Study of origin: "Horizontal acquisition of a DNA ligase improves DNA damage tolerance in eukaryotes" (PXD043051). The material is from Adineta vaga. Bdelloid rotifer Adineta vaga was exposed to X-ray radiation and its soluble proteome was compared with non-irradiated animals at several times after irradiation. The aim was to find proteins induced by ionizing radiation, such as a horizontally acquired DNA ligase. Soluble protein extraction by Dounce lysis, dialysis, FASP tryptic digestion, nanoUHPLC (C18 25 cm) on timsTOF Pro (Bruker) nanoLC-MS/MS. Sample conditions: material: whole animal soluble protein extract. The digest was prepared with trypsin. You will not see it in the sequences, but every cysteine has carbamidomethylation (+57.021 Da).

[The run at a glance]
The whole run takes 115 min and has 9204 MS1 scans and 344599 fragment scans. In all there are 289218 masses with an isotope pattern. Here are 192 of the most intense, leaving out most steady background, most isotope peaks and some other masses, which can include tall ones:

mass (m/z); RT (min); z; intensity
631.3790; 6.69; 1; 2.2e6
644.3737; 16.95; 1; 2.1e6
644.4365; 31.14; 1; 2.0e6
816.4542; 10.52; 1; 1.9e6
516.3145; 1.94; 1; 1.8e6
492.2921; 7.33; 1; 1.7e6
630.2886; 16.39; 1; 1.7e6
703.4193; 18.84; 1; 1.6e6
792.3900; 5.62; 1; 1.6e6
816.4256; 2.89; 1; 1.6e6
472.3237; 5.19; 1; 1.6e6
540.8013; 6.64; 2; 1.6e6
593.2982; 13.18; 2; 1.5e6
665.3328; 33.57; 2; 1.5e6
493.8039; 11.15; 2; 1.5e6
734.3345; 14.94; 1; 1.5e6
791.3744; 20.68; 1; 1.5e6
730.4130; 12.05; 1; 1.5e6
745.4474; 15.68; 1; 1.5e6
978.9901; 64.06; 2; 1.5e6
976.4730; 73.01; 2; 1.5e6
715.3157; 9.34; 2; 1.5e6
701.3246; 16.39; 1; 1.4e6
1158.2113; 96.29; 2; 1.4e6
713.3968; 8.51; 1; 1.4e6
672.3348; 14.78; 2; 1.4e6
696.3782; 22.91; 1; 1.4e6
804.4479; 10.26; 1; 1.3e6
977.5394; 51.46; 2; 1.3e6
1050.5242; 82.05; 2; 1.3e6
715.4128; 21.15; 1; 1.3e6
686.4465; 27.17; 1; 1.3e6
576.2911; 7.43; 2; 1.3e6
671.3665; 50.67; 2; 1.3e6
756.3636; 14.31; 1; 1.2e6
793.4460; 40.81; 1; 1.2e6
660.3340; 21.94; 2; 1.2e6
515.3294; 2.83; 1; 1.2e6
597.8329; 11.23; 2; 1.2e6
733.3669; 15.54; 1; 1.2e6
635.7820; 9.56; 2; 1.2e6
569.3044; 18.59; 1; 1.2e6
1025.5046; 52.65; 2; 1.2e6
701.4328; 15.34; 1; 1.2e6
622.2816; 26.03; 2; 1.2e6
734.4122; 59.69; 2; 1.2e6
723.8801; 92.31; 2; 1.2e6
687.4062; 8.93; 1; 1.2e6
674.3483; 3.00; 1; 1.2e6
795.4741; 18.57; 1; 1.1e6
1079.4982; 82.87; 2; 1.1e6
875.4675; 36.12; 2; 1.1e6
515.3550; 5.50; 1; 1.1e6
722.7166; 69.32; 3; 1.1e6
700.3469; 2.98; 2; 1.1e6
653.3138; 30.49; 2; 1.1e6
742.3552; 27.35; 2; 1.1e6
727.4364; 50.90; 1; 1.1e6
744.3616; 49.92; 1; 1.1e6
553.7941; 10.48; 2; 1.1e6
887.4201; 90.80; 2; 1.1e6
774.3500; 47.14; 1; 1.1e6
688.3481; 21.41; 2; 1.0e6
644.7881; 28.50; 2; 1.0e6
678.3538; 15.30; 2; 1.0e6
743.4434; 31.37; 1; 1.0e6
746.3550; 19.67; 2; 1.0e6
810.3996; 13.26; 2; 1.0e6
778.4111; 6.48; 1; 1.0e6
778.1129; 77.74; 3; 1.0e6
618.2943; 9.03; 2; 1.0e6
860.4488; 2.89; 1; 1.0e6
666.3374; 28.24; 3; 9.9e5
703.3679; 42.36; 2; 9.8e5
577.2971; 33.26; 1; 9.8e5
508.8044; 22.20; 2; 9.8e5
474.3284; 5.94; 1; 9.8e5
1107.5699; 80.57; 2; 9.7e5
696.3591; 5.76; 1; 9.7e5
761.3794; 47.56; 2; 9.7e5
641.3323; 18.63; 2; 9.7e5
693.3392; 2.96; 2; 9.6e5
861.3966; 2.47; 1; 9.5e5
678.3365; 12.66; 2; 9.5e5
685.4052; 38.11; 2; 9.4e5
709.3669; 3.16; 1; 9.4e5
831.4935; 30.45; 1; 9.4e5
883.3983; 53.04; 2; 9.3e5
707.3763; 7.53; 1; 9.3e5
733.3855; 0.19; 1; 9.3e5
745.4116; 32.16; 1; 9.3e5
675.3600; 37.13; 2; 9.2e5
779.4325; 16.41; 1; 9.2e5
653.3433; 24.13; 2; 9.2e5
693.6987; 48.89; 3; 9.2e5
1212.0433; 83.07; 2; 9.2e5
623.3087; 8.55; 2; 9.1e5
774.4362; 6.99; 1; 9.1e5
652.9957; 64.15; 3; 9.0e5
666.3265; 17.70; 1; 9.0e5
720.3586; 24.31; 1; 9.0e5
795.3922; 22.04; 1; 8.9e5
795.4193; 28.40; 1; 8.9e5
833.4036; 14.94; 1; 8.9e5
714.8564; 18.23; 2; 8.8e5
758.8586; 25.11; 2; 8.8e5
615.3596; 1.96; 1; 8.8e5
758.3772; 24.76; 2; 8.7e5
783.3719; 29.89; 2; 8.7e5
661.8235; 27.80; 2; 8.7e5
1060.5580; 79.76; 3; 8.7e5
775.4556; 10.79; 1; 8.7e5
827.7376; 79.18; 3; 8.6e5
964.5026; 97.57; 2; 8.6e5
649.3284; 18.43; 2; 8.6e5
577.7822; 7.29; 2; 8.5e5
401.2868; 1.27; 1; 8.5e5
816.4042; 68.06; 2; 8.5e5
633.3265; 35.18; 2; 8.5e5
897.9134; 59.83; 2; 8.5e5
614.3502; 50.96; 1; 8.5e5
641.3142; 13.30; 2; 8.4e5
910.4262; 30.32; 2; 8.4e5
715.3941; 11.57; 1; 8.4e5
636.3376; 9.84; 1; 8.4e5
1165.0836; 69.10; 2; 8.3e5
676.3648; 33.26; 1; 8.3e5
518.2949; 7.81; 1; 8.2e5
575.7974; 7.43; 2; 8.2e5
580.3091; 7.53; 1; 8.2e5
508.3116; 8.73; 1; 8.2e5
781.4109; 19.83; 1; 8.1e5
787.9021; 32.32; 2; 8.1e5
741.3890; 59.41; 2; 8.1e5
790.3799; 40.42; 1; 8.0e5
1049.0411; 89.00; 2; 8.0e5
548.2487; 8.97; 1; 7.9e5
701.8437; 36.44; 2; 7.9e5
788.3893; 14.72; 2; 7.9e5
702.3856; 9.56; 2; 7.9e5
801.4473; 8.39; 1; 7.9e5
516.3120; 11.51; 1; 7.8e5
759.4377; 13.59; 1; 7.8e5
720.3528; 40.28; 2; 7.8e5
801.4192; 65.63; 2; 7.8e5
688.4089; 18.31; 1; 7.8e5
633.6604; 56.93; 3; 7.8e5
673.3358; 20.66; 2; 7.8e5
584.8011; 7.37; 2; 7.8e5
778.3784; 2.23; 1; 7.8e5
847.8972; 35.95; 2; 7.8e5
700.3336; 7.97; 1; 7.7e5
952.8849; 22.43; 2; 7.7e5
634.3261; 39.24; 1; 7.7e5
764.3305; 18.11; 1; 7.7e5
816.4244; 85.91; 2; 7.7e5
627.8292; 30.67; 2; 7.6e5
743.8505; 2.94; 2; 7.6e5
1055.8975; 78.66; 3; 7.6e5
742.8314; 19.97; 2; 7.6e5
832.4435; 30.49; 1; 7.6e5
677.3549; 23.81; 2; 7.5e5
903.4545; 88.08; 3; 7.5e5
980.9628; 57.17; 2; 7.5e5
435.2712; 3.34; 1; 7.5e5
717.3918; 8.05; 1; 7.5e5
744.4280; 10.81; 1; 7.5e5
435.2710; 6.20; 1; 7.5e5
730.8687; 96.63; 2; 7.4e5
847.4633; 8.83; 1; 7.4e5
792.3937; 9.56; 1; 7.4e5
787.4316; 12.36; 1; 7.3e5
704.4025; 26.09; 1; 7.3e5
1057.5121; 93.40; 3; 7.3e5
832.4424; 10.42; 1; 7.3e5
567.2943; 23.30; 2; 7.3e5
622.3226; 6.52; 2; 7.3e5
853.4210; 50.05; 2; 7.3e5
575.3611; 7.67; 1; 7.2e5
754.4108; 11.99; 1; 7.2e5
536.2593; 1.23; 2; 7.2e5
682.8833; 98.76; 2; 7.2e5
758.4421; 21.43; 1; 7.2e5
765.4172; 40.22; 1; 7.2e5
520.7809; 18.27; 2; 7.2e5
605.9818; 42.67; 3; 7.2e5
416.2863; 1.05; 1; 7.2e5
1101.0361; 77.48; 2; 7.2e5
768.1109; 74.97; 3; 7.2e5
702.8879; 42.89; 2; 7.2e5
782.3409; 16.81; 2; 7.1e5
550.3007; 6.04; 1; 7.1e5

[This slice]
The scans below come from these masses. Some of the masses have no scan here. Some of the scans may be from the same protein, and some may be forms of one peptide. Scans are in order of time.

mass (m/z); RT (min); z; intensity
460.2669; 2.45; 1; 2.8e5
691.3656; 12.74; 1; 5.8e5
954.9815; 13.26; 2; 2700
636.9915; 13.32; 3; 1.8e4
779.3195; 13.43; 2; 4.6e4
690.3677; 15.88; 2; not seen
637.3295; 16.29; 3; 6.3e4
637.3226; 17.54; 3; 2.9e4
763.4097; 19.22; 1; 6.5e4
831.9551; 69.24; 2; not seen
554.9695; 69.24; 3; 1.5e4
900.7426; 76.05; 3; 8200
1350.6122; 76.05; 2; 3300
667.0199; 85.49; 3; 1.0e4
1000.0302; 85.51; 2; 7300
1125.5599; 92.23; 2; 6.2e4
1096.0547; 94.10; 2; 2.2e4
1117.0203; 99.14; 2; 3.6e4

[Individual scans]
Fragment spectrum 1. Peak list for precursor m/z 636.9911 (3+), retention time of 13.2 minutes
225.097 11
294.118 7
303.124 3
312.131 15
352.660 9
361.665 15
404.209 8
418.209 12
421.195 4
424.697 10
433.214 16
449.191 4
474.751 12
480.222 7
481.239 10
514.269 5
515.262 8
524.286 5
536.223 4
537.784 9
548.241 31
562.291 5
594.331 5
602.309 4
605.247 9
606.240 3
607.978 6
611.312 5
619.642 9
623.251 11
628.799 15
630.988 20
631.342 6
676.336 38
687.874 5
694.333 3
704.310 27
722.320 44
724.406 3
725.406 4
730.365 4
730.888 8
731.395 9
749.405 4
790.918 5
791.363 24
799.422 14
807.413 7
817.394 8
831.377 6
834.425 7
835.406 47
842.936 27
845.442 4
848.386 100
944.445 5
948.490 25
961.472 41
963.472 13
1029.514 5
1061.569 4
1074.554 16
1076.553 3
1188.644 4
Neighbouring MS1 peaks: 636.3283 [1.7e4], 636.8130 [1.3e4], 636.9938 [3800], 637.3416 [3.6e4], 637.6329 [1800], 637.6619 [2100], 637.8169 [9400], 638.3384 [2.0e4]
Rank 1: SHSHSSVILIGDKDSNGR
Confidence: near certain, 99%
Matched peaks: 225.097 b_2, 294.118 b_3-H2O, 303.124 b_6-H2O(2+), 312.131 b_3, 352.660 b_7-H2O(2+), 361.665 b_7(2+), 418.209 b_8(2+), 421.195 a_4, 424.697 y_8(2+), 433.214 y_4, 449.191 b_4, 474.751 b_9(2+), 481.239 y_9(2+), 536.223 b_5, 537.784 y_10(2+), 548.241 y_5, 562.291 y_16(3+), 594.331 y_11(2+), 605.247 b_6-H2O, 607.978 y_17(3+), 623.251 b_6, 630.988 p-H2O(3+), 676.336 y_6, 704.310 b_7-H2O, 722.320 b_7, 730.365 b_14-NH3(2+), 730.888 y_14(2+), 731.395 y_14(2+)+i, 790.918 y_15-NH3(2+), 791.363 y_7, 799.422 y_15(2+), 807.413 a_8, 817.394 b_8-H2O, 834.425 y_16-NH3(2+), 835.406 b_8, 842.936 y_16(2+), 848.386 y_8, 944.445 y_9-NH3, 948.490 b_9, 961.472 y_9, 1061.569 b_10, 1074.554 y_10

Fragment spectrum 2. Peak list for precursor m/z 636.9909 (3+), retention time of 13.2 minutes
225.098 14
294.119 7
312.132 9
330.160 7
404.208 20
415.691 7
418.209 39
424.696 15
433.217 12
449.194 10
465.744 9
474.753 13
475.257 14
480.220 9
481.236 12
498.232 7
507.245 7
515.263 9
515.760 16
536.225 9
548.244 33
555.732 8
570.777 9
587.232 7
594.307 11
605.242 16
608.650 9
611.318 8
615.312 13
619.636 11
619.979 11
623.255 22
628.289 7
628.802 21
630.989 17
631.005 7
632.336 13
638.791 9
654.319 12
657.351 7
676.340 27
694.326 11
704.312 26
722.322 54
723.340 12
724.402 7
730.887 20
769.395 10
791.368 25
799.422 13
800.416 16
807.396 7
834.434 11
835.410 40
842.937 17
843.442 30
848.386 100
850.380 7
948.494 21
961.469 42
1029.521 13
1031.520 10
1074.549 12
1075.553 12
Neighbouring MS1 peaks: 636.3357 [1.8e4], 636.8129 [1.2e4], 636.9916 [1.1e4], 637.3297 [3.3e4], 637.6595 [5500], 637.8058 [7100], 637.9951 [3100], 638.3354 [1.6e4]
The same precursor as scan 1 and at about the same time. Recurring here: scan 1's y_8, y_8(2+), y_9, y_9(2+), y_10, y_14(2+), y_15(2+) and y_16(2+).
Rank 1: SHSHSSVILIGDKDSNGR
Confidence: near certain, 99%
Matched peaks: 225.098 b_2, 294.119 b_3-H2O, 312.132 b_3, 330.160 y_6-NH3(2+), 415.691 y_8-H2O(2+), 418.209 b_8(2+), 424.696 y_8(2+), 433.217 y_4, 449.194 b_4, 465.744 b_9-H2O(2+), 474.753 b_9(2+), 475.257 b_9(2+)+i, 481.236 y_9(2+), 536.225 b_5, 548.244 y_5, 605.242 b_6-H2O, 623.255 b_6, 630.989 p-H2O(3+), 676.340 y_6, 694.326 a_7, 704.312 b_7-H2O, 722.322 b_7, 730.887 y_14(2+), 791.368 y_7, 799.422 y_15(2+), 834.434 y_16-NH3(2+), 835.410 b_8, 842.937 y_16(2+), 843.442 y_16(2+)+i, 848.386 y_8, 948.494 b_9, 961.469 y_9, 1074.549 y_10, 1075.553 y_10+i

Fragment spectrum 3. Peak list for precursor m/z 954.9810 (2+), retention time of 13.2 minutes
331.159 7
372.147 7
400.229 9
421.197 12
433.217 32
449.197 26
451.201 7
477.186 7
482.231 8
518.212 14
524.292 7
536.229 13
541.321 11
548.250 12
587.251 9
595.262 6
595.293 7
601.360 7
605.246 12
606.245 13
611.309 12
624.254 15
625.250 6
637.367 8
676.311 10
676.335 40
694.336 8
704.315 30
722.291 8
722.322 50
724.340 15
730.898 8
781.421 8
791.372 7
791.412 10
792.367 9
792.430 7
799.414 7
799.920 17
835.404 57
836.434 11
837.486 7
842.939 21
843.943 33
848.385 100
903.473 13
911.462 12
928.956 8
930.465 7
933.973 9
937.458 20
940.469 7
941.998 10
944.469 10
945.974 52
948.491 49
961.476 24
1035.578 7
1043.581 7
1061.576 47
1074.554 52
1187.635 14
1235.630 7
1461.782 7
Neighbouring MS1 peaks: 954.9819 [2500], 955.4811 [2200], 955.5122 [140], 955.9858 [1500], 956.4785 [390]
The same neutral mass as scan 2, in a different charge state and at about the same time. The peaks in common include scan 2's y_6, y_7, y_8, y_9, y_10, y_14(2+), y_15(2+) and y_16(2+).
Rank 1: SHSHSSVILIGDKDSNGR
Confidence: near certain, 99%
Matched peaks: 331.159 int KDS, 421.197 a_4, 433.217 y_4, 449.197 b_4, 518.212 b_5-H2O, 536.229 b_5, 548.250 y_5, 605.246 b_6-H2O, 676.335 y_6, 704.315 b_7-H2O, 722.322 b_7, 730.898 y_14(2+), 791.372 y_7, 799.414 y_15(2+), 835.404 b_8, 842.939 y_16(2+), 848.385 y_8, 911.462 y_17(2+), 930.465 b_9-H2O, 945.974 p-H2O(2+), 948.491 b_9, 961.476 y_9, 1043.581 b_10-H2O, 1061.576 b_10, 1074.554 y_10, 1187.635 y_11

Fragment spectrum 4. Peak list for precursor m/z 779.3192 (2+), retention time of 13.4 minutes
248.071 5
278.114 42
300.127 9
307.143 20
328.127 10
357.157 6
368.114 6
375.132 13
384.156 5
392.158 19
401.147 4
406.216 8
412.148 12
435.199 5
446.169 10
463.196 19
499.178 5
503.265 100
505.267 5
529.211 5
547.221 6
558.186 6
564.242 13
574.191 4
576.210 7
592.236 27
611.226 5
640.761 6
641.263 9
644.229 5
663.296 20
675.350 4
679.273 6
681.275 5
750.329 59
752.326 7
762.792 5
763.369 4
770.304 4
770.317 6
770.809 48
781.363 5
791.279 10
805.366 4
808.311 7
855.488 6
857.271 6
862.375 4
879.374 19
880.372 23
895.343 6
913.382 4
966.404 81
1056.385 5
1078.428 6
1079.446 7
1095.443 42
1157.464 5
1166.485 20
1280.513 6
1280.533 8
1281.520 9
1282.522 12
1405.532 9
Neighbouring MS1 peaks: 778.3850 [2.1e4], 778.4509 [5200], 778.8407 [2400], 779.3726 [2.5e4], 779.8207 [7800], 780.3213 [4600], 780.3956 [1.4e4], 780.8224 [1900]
Rank 1: YNNAESESCPVCK
Confidence: near certain, 99%
Matched peaks: 248.071 int SC, 278.114 b_2, 307.143 y_2, 357.157 int CPV, 375.132 b_3-NH3, 392.158 b_3, 406.216 y_3, 435.199 a_4, 446.169 b_4-NH3, 463.196 b_4, 503.265 y_4, 564.242 a_5, 592.236 b_5, 640.761 y_11(2+), 641.263 y_11(2+)+i, 663.296 y_5, 679.273 b_6, 750.329 y_6, 770.317 p-H2O(2+), 770.809 p-NH3(2+), 791.279 b_7-NH3, 808.311 b_7, 879.374 y_7, 895.343 b_8, 966.404 y_8, 1078.428 y_9-NH3, 1095.443 y_9, 1166.485 y_10, 1280.533 y_11

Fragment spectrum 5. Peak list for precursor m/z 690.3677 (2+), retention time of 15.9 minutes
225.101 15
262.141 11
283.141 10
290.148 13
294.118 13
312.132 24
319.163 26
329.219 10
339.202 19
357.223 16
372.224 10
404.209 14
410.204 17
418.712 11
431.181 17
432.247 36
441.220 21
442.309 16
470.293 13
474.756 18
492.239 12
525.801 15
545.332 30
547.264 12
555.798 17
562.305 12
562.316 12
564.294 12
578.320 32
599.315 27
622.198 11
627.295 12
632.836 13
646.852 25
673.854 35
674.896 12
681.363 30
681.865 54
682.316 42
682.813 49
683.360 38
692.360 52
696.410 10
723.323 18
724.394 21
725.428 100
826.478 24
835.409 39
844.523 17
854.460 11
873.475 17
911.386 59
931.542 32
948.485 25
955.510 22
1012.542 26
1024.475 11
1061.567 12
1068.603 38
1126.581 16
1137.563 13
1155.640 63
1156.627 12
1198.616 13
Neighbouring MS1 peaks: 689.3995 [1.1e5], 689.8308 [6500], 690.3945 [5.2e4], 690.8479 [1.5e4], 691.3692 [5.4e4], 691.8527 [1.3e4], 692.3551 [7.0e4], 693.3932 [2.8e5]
Relative to scan 3, this peptide measures about 529.23 Da lighter. Recurring here: that scan's b_8, b_9 and b_10. Moved by the same mass, divided by the ion's charge: that scan's y_7 to 262.141 (y_2 here), y_8 to 319.163 (y_3 here), y_9 to 432.247 (y_4 here), y_10 to 545.332 (y_5 here), y_16(2+) to 578.320 (y_11(2+) here).
Rank 1: SHSHSSVILIGDK
Confidence: near certain, 99%
Matched peaks: 225.101 b_2, 262.141 y_2, 294.118 b_3-H2O, 312.132 b_3, 319.163 y_3, 431.181 b_4-H2O, 432.247 y_4, 474.756 b_9(2+), 525.801 y_10-H2O(2+), 545.332 y_5, 578.320 y_11(2+), 646.852 y_12(2+), 681.363 p-H2O(2+), 681.865 p-NH3(2+), 835.409 b_8, 844.523 y_8, 931.542 y_9, 948.485 b_9, 1061.567 b_10, 1068.603 y_10, 1155.640 y_11

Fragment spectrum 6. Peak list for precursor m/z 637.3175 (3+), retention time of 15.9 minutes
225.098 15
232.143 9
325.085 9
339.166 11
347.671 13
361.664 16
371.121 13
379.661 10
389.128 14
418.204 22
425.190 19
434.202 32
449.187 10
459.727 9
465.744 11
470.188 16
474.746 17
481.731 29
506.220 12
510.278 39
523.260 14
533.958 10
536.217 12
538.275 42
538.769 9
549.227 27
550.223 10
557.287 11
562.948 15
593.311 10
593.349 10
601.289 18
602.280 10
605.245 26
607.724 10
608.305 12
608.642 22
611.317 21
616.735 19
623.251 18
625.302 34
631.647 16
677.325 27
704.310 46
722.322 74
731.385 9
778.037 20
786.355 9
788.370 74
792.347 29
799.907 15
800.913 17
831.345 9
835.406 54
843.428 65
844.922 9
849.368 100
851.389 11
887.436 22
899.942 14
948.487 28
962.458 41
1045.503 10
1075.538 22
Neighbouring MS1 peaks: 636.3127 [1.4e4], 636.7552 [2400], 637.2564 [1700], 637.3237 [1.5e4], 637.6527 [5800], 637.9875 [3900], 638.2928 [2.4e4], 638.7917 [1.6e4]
Against scan 1, this peptide measures about 0.98 Da heavier. Recurring here: scan 1's b_5, b_6, b_7, b_7(2+), b_8, b_8(2+), b_9 and b_9(2+). Shifted by that mass: scan 1's y_4 to 434.202, y_5 to 549.227, y_6 to 677.325, y_7 to 792.347, y_8 to 849.368.
Rank 1: SHSHSSVILIGDKDSN(+0.98)GR
Confidence: very likely, 95%
Matched peaks: 225.098 b_2, 232.143 y_2, 339.166 y_6(2+), 361.664 b_7(2+), 418.204 b_8(2+), 425.190 y_8(2+), 434.202 y_4, 449.187 b_4, 465.744 b_9-H2O(2+), 474.746 b_9(2+), 481.731 y_9(2+), 536.217 b_5, 538.275 y_10(2+), 549.227 y_5, 605.245 b_6-H2O, 608.305 b_12-H2O(2+), 623.251 b_6, 631.647 p-NH3(3+), 677.325 y_6, 704.310 b_7-H2O, 722.322 b_7, 731.385 y_14(2+), 792.347 y_7, 799.907 y_15(2+), 831.345 y_8-H2O, 835.406 b_8, 843.428 y_16(2+), 849.368 y_8, 948.487 b_9, 962.458 y_9, 1075.538 y_10

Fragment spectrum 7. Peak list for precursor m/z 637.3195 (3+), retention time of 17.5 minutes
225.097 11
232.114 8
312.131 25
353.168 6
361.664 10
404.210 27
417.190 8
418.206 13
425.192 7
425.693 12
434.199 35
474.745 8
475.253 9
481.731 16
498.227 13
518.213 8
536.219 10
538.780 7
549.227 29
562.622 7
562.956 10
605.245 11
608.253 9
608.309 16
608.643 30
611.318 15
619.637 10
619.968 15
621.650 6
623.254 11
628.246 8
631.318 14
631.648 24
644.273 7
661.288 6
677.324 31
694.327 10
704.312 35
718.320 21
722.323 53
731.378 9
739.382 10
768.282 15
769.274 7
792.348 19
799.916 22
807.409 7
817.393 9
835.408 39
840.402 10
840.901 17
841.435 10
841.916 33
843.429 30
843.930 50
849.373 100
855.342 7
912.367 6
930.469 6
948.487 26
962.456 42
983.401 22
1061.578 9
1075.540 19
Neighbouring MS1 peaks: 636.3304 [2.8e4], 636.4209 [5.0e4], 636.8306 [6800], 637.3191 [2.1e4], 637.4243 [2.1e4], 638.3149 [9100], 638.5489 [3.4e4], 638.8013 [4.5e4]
The same precursor as scan 6, but 2 min later. The peaks in common include scan 6's y_8, y_8(2+), y_9, y_9(2+), y_10, y_14(2+), y_15(2+) and y_16(2+).
Rank 1: SHSHSSVILIGDKDSN(+0.98)GR
Confidence: very likely, 85%
Matched peaks: 225.097 b_2, 312.131 b_3, 361.664 b_7(2+), 418.206 b_8(2+), 425.192 y_8(2+), 434.199 y_4, 474.745 b_9(2+), 481.731 y_9(2+), 518.213 b_5-H2O, 536.219 b_5, 549.227 y_5, 562.622 y_16(3+), 562.956 y_16(3+)+i, 605.245 b_6-H2O, 608.309 b_12-H2O(2+), 623.254 b_6, 631.318 p-H2O(3+), 631.648 p-NH3(3+), 677.324 y_6, 694.327 a_7, 704.312 b_7-H2O, 722.323 b_7, 731.378 y_14(2+), 792.348 y_7, 799.916 y_15(2+), 807.409 a_8, 817.393 b_8-H2O, 835.408 b_8, 843.429 y_16(2+), 843.930 y_16(2+)+i, 849.373 y_8, 930.469 b_9-H2O, 948.487 b_9, 962.456 y_9, 1061.578 b_10, 1075.540 y_10

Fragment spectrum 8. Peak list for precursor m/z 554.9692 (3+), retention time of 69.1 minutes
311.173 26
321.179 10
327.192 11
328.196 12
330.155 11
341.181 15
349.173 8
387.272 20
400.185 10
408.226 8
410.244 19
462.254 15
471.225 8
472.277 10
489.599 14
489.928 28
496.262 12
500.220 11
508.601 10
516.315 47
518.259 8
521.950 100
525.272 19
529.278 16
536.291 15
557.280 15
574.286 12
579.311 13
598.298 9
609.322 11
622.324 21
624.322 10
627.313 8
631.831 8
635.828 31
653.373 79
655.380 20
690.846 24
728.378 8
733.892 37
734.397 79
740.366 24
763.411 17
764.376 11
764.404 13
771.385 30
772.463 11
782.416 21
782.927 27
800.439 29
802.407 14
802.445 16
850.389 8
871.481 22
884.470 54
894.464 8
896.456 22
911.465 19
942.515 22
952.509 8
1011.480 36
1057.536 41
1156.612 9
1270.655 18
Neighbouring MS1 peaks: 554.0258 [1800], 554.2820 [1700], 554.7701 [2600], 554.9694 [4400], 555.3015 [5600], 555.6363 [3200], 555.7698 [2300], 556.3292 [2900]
Rank 1: VPPVNVDAAFHELVR
Confidence: near certain, 99%
Matched peaks: 311.173 int PVN, 327.192 y_5(2+), 387.272 y_3, 400.185 int NVDA, 408.226 int PPVN, 489.599 y_13(3+), 516.315 y_4, 521.950 y_14(3+), 529.278 y_9(2+), 622.324 int PPVNVD, 627.313 y_11-NH3(2+), 635.828 y_11(2+), 653.373 y_5, 733.892 y_13(2+), 782.416 y_14(2+), 800.439 y_6, 871.481 y_7, 942.515 y_8, 1057.536 y_9, 1156.612 y_10, 1270.655 y_11

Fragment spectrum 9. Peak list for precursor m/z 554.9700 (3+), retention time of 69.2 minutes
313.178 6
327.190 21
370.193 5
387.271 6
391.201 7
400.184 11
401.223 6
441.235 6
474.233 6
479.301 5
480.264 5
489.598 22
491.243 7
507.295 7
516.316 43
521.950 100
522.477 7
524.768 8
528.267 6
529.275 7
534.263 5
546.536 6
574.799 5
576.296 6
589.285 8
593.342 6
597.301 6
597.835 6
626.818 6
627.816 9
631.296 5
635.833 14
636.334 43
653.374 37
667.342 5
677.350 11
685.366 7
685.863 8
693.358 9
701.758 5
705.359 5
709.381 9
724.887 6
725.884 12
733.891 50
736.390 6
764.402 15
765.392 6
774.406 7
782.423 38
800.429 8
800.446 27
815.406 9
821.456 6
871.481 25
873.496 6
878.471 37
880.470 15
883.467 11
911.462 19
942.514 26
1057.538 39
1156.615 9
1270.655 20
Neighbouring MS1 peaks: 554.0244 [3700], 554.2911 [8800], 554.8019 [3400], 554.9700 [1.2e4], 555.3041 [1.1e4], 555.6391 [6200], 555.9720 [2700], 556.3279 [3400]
Same precursor as scan 8 and at about the same time. Recurring here: that scan's y_9(2+), y_10, y_11, y_11(2+), y_13(2+), y_13(3+), y_14(2+) and y_14(3+).
Rank 1: VPPVNVDAAFHELVR
Confidence: near certain, 99%
Matched peaks: 327.190 y_5(2+), 387.271 y_3, 400.184 int NVDA, 479.301 a_5, 489.598 y_13(3+), 507.295 b_5, 516.316 y_4, 521.950 y_14(3+), 529.275 y_9(2+), 626.818 y_11-H2O(2+), 635.833 y_11(2+), 653.374 y_5, 685.366 y_12(2+), 685.863 y_12(2+)+i, 724.887 y_13-H2O(2+), 733.891 y_13(2+), 736.390 b_14-NH3(2+), 774.406 b_8-H2O, 782.423 y_14(2+), 800.446 y_6, 871.481 y_7, 942.514 y_8, 1057.538 y_9, 1156.615 y_10, 1270.655 y_11

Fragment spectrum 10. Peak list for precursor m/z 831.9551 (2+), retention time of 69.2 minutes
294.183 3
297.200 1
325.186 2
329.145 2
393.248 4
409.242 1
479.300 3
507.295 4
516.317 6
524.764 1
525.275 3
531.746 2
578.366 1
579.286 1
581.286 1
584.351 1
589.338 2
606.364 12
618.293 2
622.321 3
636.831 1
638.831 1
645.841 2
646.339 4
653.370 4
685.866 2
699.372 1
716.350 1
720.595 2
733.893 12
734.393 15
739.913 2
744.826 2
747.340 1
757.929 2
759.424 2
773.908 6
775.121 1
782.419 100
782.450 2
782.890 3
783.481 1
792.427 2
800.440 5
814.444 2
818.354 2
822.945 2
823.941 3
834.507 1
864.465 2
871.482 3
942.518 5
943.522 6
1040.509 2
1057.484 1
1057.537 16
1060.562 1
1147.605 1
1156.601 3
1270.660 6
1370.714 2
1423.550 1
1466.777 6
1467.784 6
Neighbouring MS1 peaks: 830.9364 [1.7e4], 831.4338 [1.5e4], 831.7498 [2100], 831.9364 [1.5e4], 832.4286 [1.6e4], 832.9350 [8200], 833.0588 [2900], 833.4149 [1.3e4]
The same neutral mass as scan 9, at another charge and at about the same time. Recurring here: that scan's y_6, y_7, y_8, y_9, y_10, y_11, y_13(2+) and y_14(2+).
Rank 1: VPPVNVDAAFHELVR
Confidence: near certain, 99%
Matched peaks: 294.183 b_3, 329.145 int NVD, 393.248 b_4, 479.300 a_5, 507.295 b_5, 516.317 y_4, 578.366 a_6, 589.338 b_6-NH3, 606.364 b_6, 622.321 int PPVNVD, 638.831 b_12(2+), 653.370 y_5, 733.893 y_13(2+), 734.393 y_13(2+)+i, 773.908 y_14-NH3(2+), 782.419 y_14(2+), 792.427 b_8, 800.440 y_6, 822.945 p-H2O(2+), 871.482 y_7, 942.518 y_8, 943.522 y_8+i, 1040.509 y_9-NH3, 1057.537 y_9, 1147.605 b_11, 1156.601 y_10, 1270.660 y_11, 1466.777 y_13, 1467.784 y_13+i

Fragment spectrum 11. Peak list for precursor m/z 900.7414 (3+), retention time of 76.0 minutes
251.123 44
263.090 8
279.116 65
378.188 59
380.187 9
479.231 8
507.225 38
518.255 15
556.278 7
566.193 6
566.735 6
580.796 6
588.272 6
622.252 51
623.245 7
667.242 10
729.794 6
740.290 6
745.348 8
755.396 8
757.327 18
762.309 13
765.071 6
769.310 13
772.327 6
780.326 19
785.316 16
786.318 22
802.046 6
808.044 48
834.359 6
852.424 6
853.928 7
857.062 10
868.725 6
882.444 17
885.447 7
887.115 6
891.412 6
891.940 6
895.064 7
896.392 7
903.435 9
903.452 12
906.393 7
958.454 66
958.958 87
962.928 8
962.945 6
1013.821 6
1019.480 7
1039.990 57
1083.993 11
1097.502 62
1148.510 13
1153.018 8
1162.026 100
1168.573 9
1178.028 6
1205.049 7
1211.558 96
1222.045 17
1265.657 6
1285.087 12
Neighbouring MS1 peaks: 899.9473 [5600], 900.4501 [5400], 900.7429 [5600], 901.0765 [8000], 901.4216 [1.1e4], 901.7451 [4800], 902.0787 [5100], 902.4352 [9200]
Rank 1: MFVEDYDPTIEDSYIQHVEVDR
Confidence: very likely, 90%
Matched peaks: 251.123 a_2, 279.116 b_2, 378.188 b_3, 479.231 a_4, 507.225 b_4, 518.255 y_4, 622.252 b_5, 745.348 y_12(2+), 757.327 a_6, 785.316 b_6, 808.044 y_20(3+), 852.424 y_14(2+), 857.062 y_21(3+), 882.444 y_7, 891.940 y_15-H2O(2+), 895.064 p-NH3(3+), 958.454 y_16(2+), 958.958 y_16(2+)+i, 1039.990 y_17(2+), 1097.502 y_18(2+), 1153.018 y_19-H2O(2+), 1162.026 y_19(2+), 1211.558 y_20(2+), 1285.087 y_21(2+)

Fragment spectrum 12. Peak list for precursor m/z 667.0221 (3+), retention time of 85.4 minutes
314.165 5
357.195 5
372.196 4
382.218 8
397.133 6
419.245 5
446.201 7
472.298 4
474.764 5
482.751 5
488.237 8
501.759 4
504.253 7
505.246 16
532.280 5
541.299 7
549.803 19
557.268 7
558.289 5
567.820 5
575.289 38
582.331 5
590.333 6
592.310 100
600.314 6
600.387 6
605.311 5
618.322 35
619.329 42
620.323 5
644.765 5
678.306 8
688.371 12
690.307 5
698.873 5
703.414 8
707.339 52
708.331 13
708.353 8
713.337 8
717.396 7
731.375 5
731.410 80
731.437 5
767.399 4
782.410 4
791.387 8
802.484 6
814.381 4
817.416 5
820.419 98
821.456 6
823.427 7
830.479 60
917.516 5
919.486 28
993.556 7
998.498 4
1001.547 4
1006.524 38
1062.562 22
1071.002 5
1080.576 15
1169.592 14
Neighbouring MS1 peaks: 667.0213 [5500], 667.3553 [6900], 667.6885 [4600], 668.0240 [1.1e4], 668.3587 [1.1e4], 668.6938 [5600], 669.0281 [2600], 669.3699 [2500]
Rank 1: KGDGFLIVYSVIDPNSFK
Confidence: near certain, 99%
Matched peaks: 446.201 int PNSF, 505.246 b_5, 532.280 b_10-NH3(2+), 575.289 y_5-NH3, 590.333 b_11(2+), 592.310 y_5, 600.314 b_6-H2O, 618.322 b_6, 690.307 y_6-NH3, 703.414 a_7, 707.339 y_6, 731.410 b_7, 802.484 a_8, 820.419 y_7, 821.456 y_14(2+), 830.479 b_8, 919.486 y_8, 993.556 b_9, 1006.524 y_9, 1062.562 b_10-H2O, 1080.576 b_10, 1169.592 y_10

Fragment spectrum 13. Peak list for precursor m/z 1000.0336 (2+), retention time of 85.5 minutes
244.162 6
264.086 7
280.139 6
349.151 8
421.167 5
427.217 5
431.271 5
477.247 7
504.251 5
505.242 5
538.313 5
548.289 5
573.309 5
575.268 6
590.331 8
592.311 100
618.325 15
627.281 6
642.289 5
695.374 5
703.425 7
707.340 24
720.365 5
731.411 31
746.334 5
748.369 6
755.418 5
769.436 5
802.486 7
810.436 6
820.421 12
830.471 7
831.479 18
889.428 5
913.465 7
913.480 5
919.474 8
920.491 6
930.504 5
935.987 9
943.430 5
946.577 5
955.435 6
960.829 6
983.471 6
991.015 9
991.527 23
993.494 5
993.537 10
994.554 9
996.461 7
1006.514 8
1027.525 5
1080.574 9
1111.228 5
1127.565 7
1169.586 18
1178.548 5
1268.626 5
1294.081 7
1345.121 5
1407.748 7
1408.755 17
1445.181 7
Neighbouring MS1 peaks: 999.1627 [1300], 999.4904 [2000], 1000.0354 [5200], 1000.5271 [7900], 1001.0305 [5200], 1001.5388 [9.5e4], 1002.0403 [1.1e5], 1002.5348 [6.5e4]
The same neutral mass as scan 12, in a different charge state and at about the same time. Recurring here: scan 12's b_10, b_11(2+), y_5, y_6, y_7, y_8, y_9 and y_10.
Rank 1: KGDGFLIVYSVIDPNSFK
Confidence: near certain, 99%
Matched peaks: 349.151 int NSF, 477.247 y_4-H2O, 505.242 b_5, 590.331 b_11(2+), 592.311 y_5, 618.325 b_6, 695.374 b_13-H2O(2+), 707.340 y_6, 731.411 b_7, 802.486 a_8, 820.421 y_7, 830.471 b_8, 919.474 y_8, 935.987 y_17(2+), 991.015 p-H2O(2+), 991.527 p-NH3(2+), 993.537 b_9, 1006.514 y_9, 1080.574 b_10, 1169.586 y_10, 1407.748 b_13

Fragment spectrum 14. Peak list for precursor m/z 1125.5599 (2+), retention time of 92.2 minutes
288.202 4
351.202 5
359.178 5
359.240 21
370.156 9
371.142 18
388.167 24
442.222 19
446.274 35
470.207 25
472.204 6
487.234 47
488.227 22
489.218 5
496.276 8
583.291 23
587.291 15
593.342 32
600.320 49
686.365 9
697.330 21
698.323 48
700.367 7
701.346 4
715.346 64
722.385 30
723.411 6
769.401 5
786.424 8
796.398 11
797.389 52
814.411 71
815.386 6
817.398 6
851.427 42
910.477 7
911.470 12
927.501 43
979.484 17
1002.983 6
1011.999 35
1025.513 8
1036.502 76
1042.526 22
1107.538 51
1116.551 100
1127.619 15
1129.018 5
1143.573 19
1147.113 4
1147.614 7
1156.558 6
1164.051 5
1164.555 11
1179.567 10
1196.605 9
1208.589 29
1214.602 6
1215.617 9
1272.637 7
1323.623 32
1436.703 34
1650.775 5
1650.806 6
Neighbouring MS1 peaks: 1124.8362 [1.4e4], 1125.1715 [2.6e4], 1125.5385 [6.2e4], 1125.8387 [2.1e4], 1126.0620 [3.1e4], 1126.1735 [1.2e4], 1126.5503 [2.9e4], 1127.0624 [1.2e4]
Rank 1: QVCVLDVLDTAGQEEFSALR
Confidence: near certain, 99%
Matched peaks: 288.202 y_2, 359.178 int VCV, 359.240 y_3, 370.156 b_3-H2O, 371.142 b_3-NH3, 388.167 b_3, 446.274 y_4, 470.207 b_4-NH3, 487.234 b_4, 583.291 b_5-NH3, 593.342 y_5, 600.320 b_5, 697.330 b_6-H2O, 698.323 b_6-NH3, 715.346 b_6, 722.385 y_6, 786.424 a_7, 796.398 b_7-H2O, 797.389 b_7-NH3, 814.411 b_7, 817.398 y_15-NH3(2+), 851.427 y_7, 910.477 b_8-NH3, 927.501 b_8, 979.484 y_8, 1002.983 y_18-H2O(2+), 1011.999 y_18(2+), 1025.513 b_9-NH3, 1036.502 y_9, 1042.526 b_9, 1107.538 y_10, 1116.551 p-H2O(2+), 1143.573 b_10, 1196.605 b_11-H2O, 1208.589 y_11, 1214.602 b_11, 1323.623 y_12, 1436.703 y_13, 1650.806 y_15

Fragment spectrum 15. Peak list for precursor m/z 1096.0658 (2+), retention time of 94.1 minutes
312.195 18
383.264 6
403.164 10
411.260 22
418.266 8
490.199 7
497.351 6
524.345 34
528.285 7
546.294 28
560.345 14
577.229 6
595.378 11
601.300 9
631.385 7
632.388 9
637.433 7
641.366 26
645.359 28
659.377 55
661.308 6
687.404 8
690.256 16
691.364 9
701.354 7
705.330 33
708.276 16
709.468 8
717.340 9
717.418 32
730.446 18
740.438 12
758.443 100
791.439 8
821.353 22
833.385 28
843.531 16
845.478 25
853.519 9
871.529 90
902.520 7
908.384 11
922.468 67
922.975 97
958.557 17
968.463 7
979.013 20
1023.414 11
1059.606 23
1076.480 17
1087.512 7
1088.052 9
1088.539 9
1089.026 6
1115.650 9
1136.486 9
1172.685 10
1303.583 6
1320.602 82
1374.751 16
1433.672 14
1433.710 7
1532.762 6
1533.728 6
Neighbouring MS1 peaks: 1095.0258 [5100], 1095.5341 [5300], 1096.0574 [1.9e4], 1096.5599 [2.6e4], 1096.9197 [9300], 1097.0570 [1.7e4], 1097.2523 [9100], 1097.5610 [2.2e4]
Rank 1: YALPTLVLPFGADQPFNGDR
Confidence: near certain, 99%
Matched peaks: 411.260 int PTLV, 524.345 int PTLVL, 528.285 b_5-H2O, 546.294 b_5, 631.385 a_6, 641.366 b_6-H2O, 659.377 b_6, 705.330 y_6, 717.340 y_13(2+), 730.446 a_7, 740.438 b_7-H2O, 758.443 b_7, 833.385 y_7, 843.531 a_8, 853.519 b_8-H2O, 871.529 b_8, 922.468 y_17(2+), 922.975 y_17(2+)+i, 979.013 y_18(2+), 1076.480 y_10, 1115.650 b_10, 1172.685 b_11, 1303.583 y_12-NH3, 1320.602 y_12, 1433.672 y_13, 1532.762 y_14

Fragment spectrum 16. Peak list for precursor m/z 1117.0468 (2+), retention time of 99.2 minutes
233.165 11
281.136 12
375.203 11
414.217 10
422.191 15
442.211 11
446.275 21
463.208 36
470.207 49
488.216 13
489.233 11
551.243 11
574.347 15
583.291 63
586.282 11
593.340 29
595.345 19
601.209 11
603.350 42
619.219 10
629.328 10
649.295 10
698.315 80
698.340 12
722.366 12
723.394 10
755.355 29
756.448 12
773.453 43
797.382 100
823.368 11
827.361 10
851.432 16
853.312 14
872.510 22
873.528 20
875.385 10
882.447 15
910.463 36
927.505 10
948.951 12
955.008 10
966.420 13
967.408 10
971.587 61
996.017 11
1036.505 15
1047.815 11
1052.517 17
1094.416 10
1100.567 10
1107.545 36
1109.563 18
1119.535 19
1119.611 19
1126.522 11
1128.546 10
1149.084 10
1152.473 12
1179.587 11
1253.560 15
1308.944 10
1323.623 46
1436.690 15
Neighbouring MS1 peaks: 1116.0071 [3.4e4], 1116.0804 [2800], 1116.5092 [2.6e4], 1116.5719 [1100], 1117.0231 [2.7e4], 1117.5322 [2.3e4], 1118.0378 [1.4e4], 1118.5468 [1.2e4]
Compared with scan 14, the neutral mass is about 17.03 Da lighter. The peaks in common include scan 14's y_4, y_5, y_7, y_9, y_10, y_12 and y_13. Moved by the same mass: scan 14's b_4 to 470.207, b_5 to 583.291, b_6 to 698.315, b_7 to 797.382, b_8 to 910.463.
Rank 1: (-17.03)-QVCVLDVLDTAGQEEFSALR
Confidence: near certain, 99%
Matched peaks: 442.211 a_4, 446.275 y_4, 470.207 b_4, 488.216 int CVLD, 583.291 b_5, 593.340 y_5, 698.315 b_6, 797.382 b_7, 851.432 y_7, 882.447 y_16(2+), 910.463 b_8, 1036.505 y_9, 1052.517 y_19-H2O(2+), 1107.545 y_10, 1179.587 b_11-H2O, 1323.623 y_12, 1436.690 y_13

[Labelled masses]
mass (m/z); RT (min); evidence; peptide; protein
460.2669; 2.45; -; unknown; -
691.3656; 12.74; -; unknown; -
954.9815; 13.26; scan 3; SHSHSSVILIGDKDSNGR; RING-type E3 ubiquitin transferase (A0A814PYY5)
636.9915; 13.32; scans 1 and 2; SHSHSSVILIGDKDSNGR; RING-type E3 ubiquitin transferase (A0A814PYY5)
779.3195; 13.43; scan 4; YNNAESESCPVCK; RING-type E3 ubiquitin transferase (A0A814PYY5)
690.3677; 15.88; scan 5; SHSHSSVILIGDK; RING-type E3 ubiquitin transferase (A0A814PYY5)
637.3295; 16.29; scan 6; SHSHSSVILIGDKDSN(+0.98)GR; RING-type E3 ubiquitin transferase (A0A814PYY5)
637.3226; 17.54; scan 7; SHSHSSVILIGDKDSN(+0.98)GR; RING-type E3 ubiquitin transferase (A0A814PYY5)
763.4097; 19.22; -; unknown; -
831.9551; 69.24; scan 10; VPPVNVDAAFHELVR; Uncharacterized protein (A0A813VCD5)
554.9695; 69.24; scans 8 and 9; VPPVNVDAAFHELVR; Uncharacterized protein (A0A813VCD5)
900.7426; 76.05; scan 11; MFVEDYDPTIEDSYIQHVEVDR; Uncharacterized protein (A0A813VCD5)
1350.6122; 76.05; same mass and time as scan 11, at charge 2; MFVEDYDPTIEDSYIQHVEVDR; Uncharacterized protein (A0A813VCD5)
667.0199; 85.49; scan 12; KGDGFLIVYSVIDPNSFK; Uncharacterized protein (A0A813VCD5)
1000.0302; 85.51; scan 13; KGDGFLIVYSVIDPNSFK; Uncharacterized protein (A0A813VCD5)
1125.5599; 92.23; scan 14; QVCVLDVLDTAGQEEFSALR; Uncharacterized protein (A0A813VCD5)
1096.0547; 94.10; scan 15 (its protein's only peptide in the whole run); YALPTLVLPFGADQPFNGDR; Uncharacterized protein (A0A814F3X2) (rests on one peptide)
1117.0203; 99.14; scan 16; (-17.03)-QVCVLDVLDTAGQEEFSALR; Uncharacterized protein (A0A813VCD5)

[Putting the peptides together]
- Scans 1, 2, 3, 4, 5, 6 and 7: 3 peptides of RING-type E3 ubiquitin transferase (EDS130_LOCUS20589, A0A814PYY5, Adineta ricciae). These scans cover residues 15-32 and 152-164 of its 285 residues.
- Scans 8, 9, 10, 11, 12, 13, 14 and 16: 4 peptides of Uncharacterized protein (EDS130_LOCUS6770, A0A813VCD5, Adineta ricciae). These scans cover residues 35-76, 82-99 and 157-171 of its 199 residues.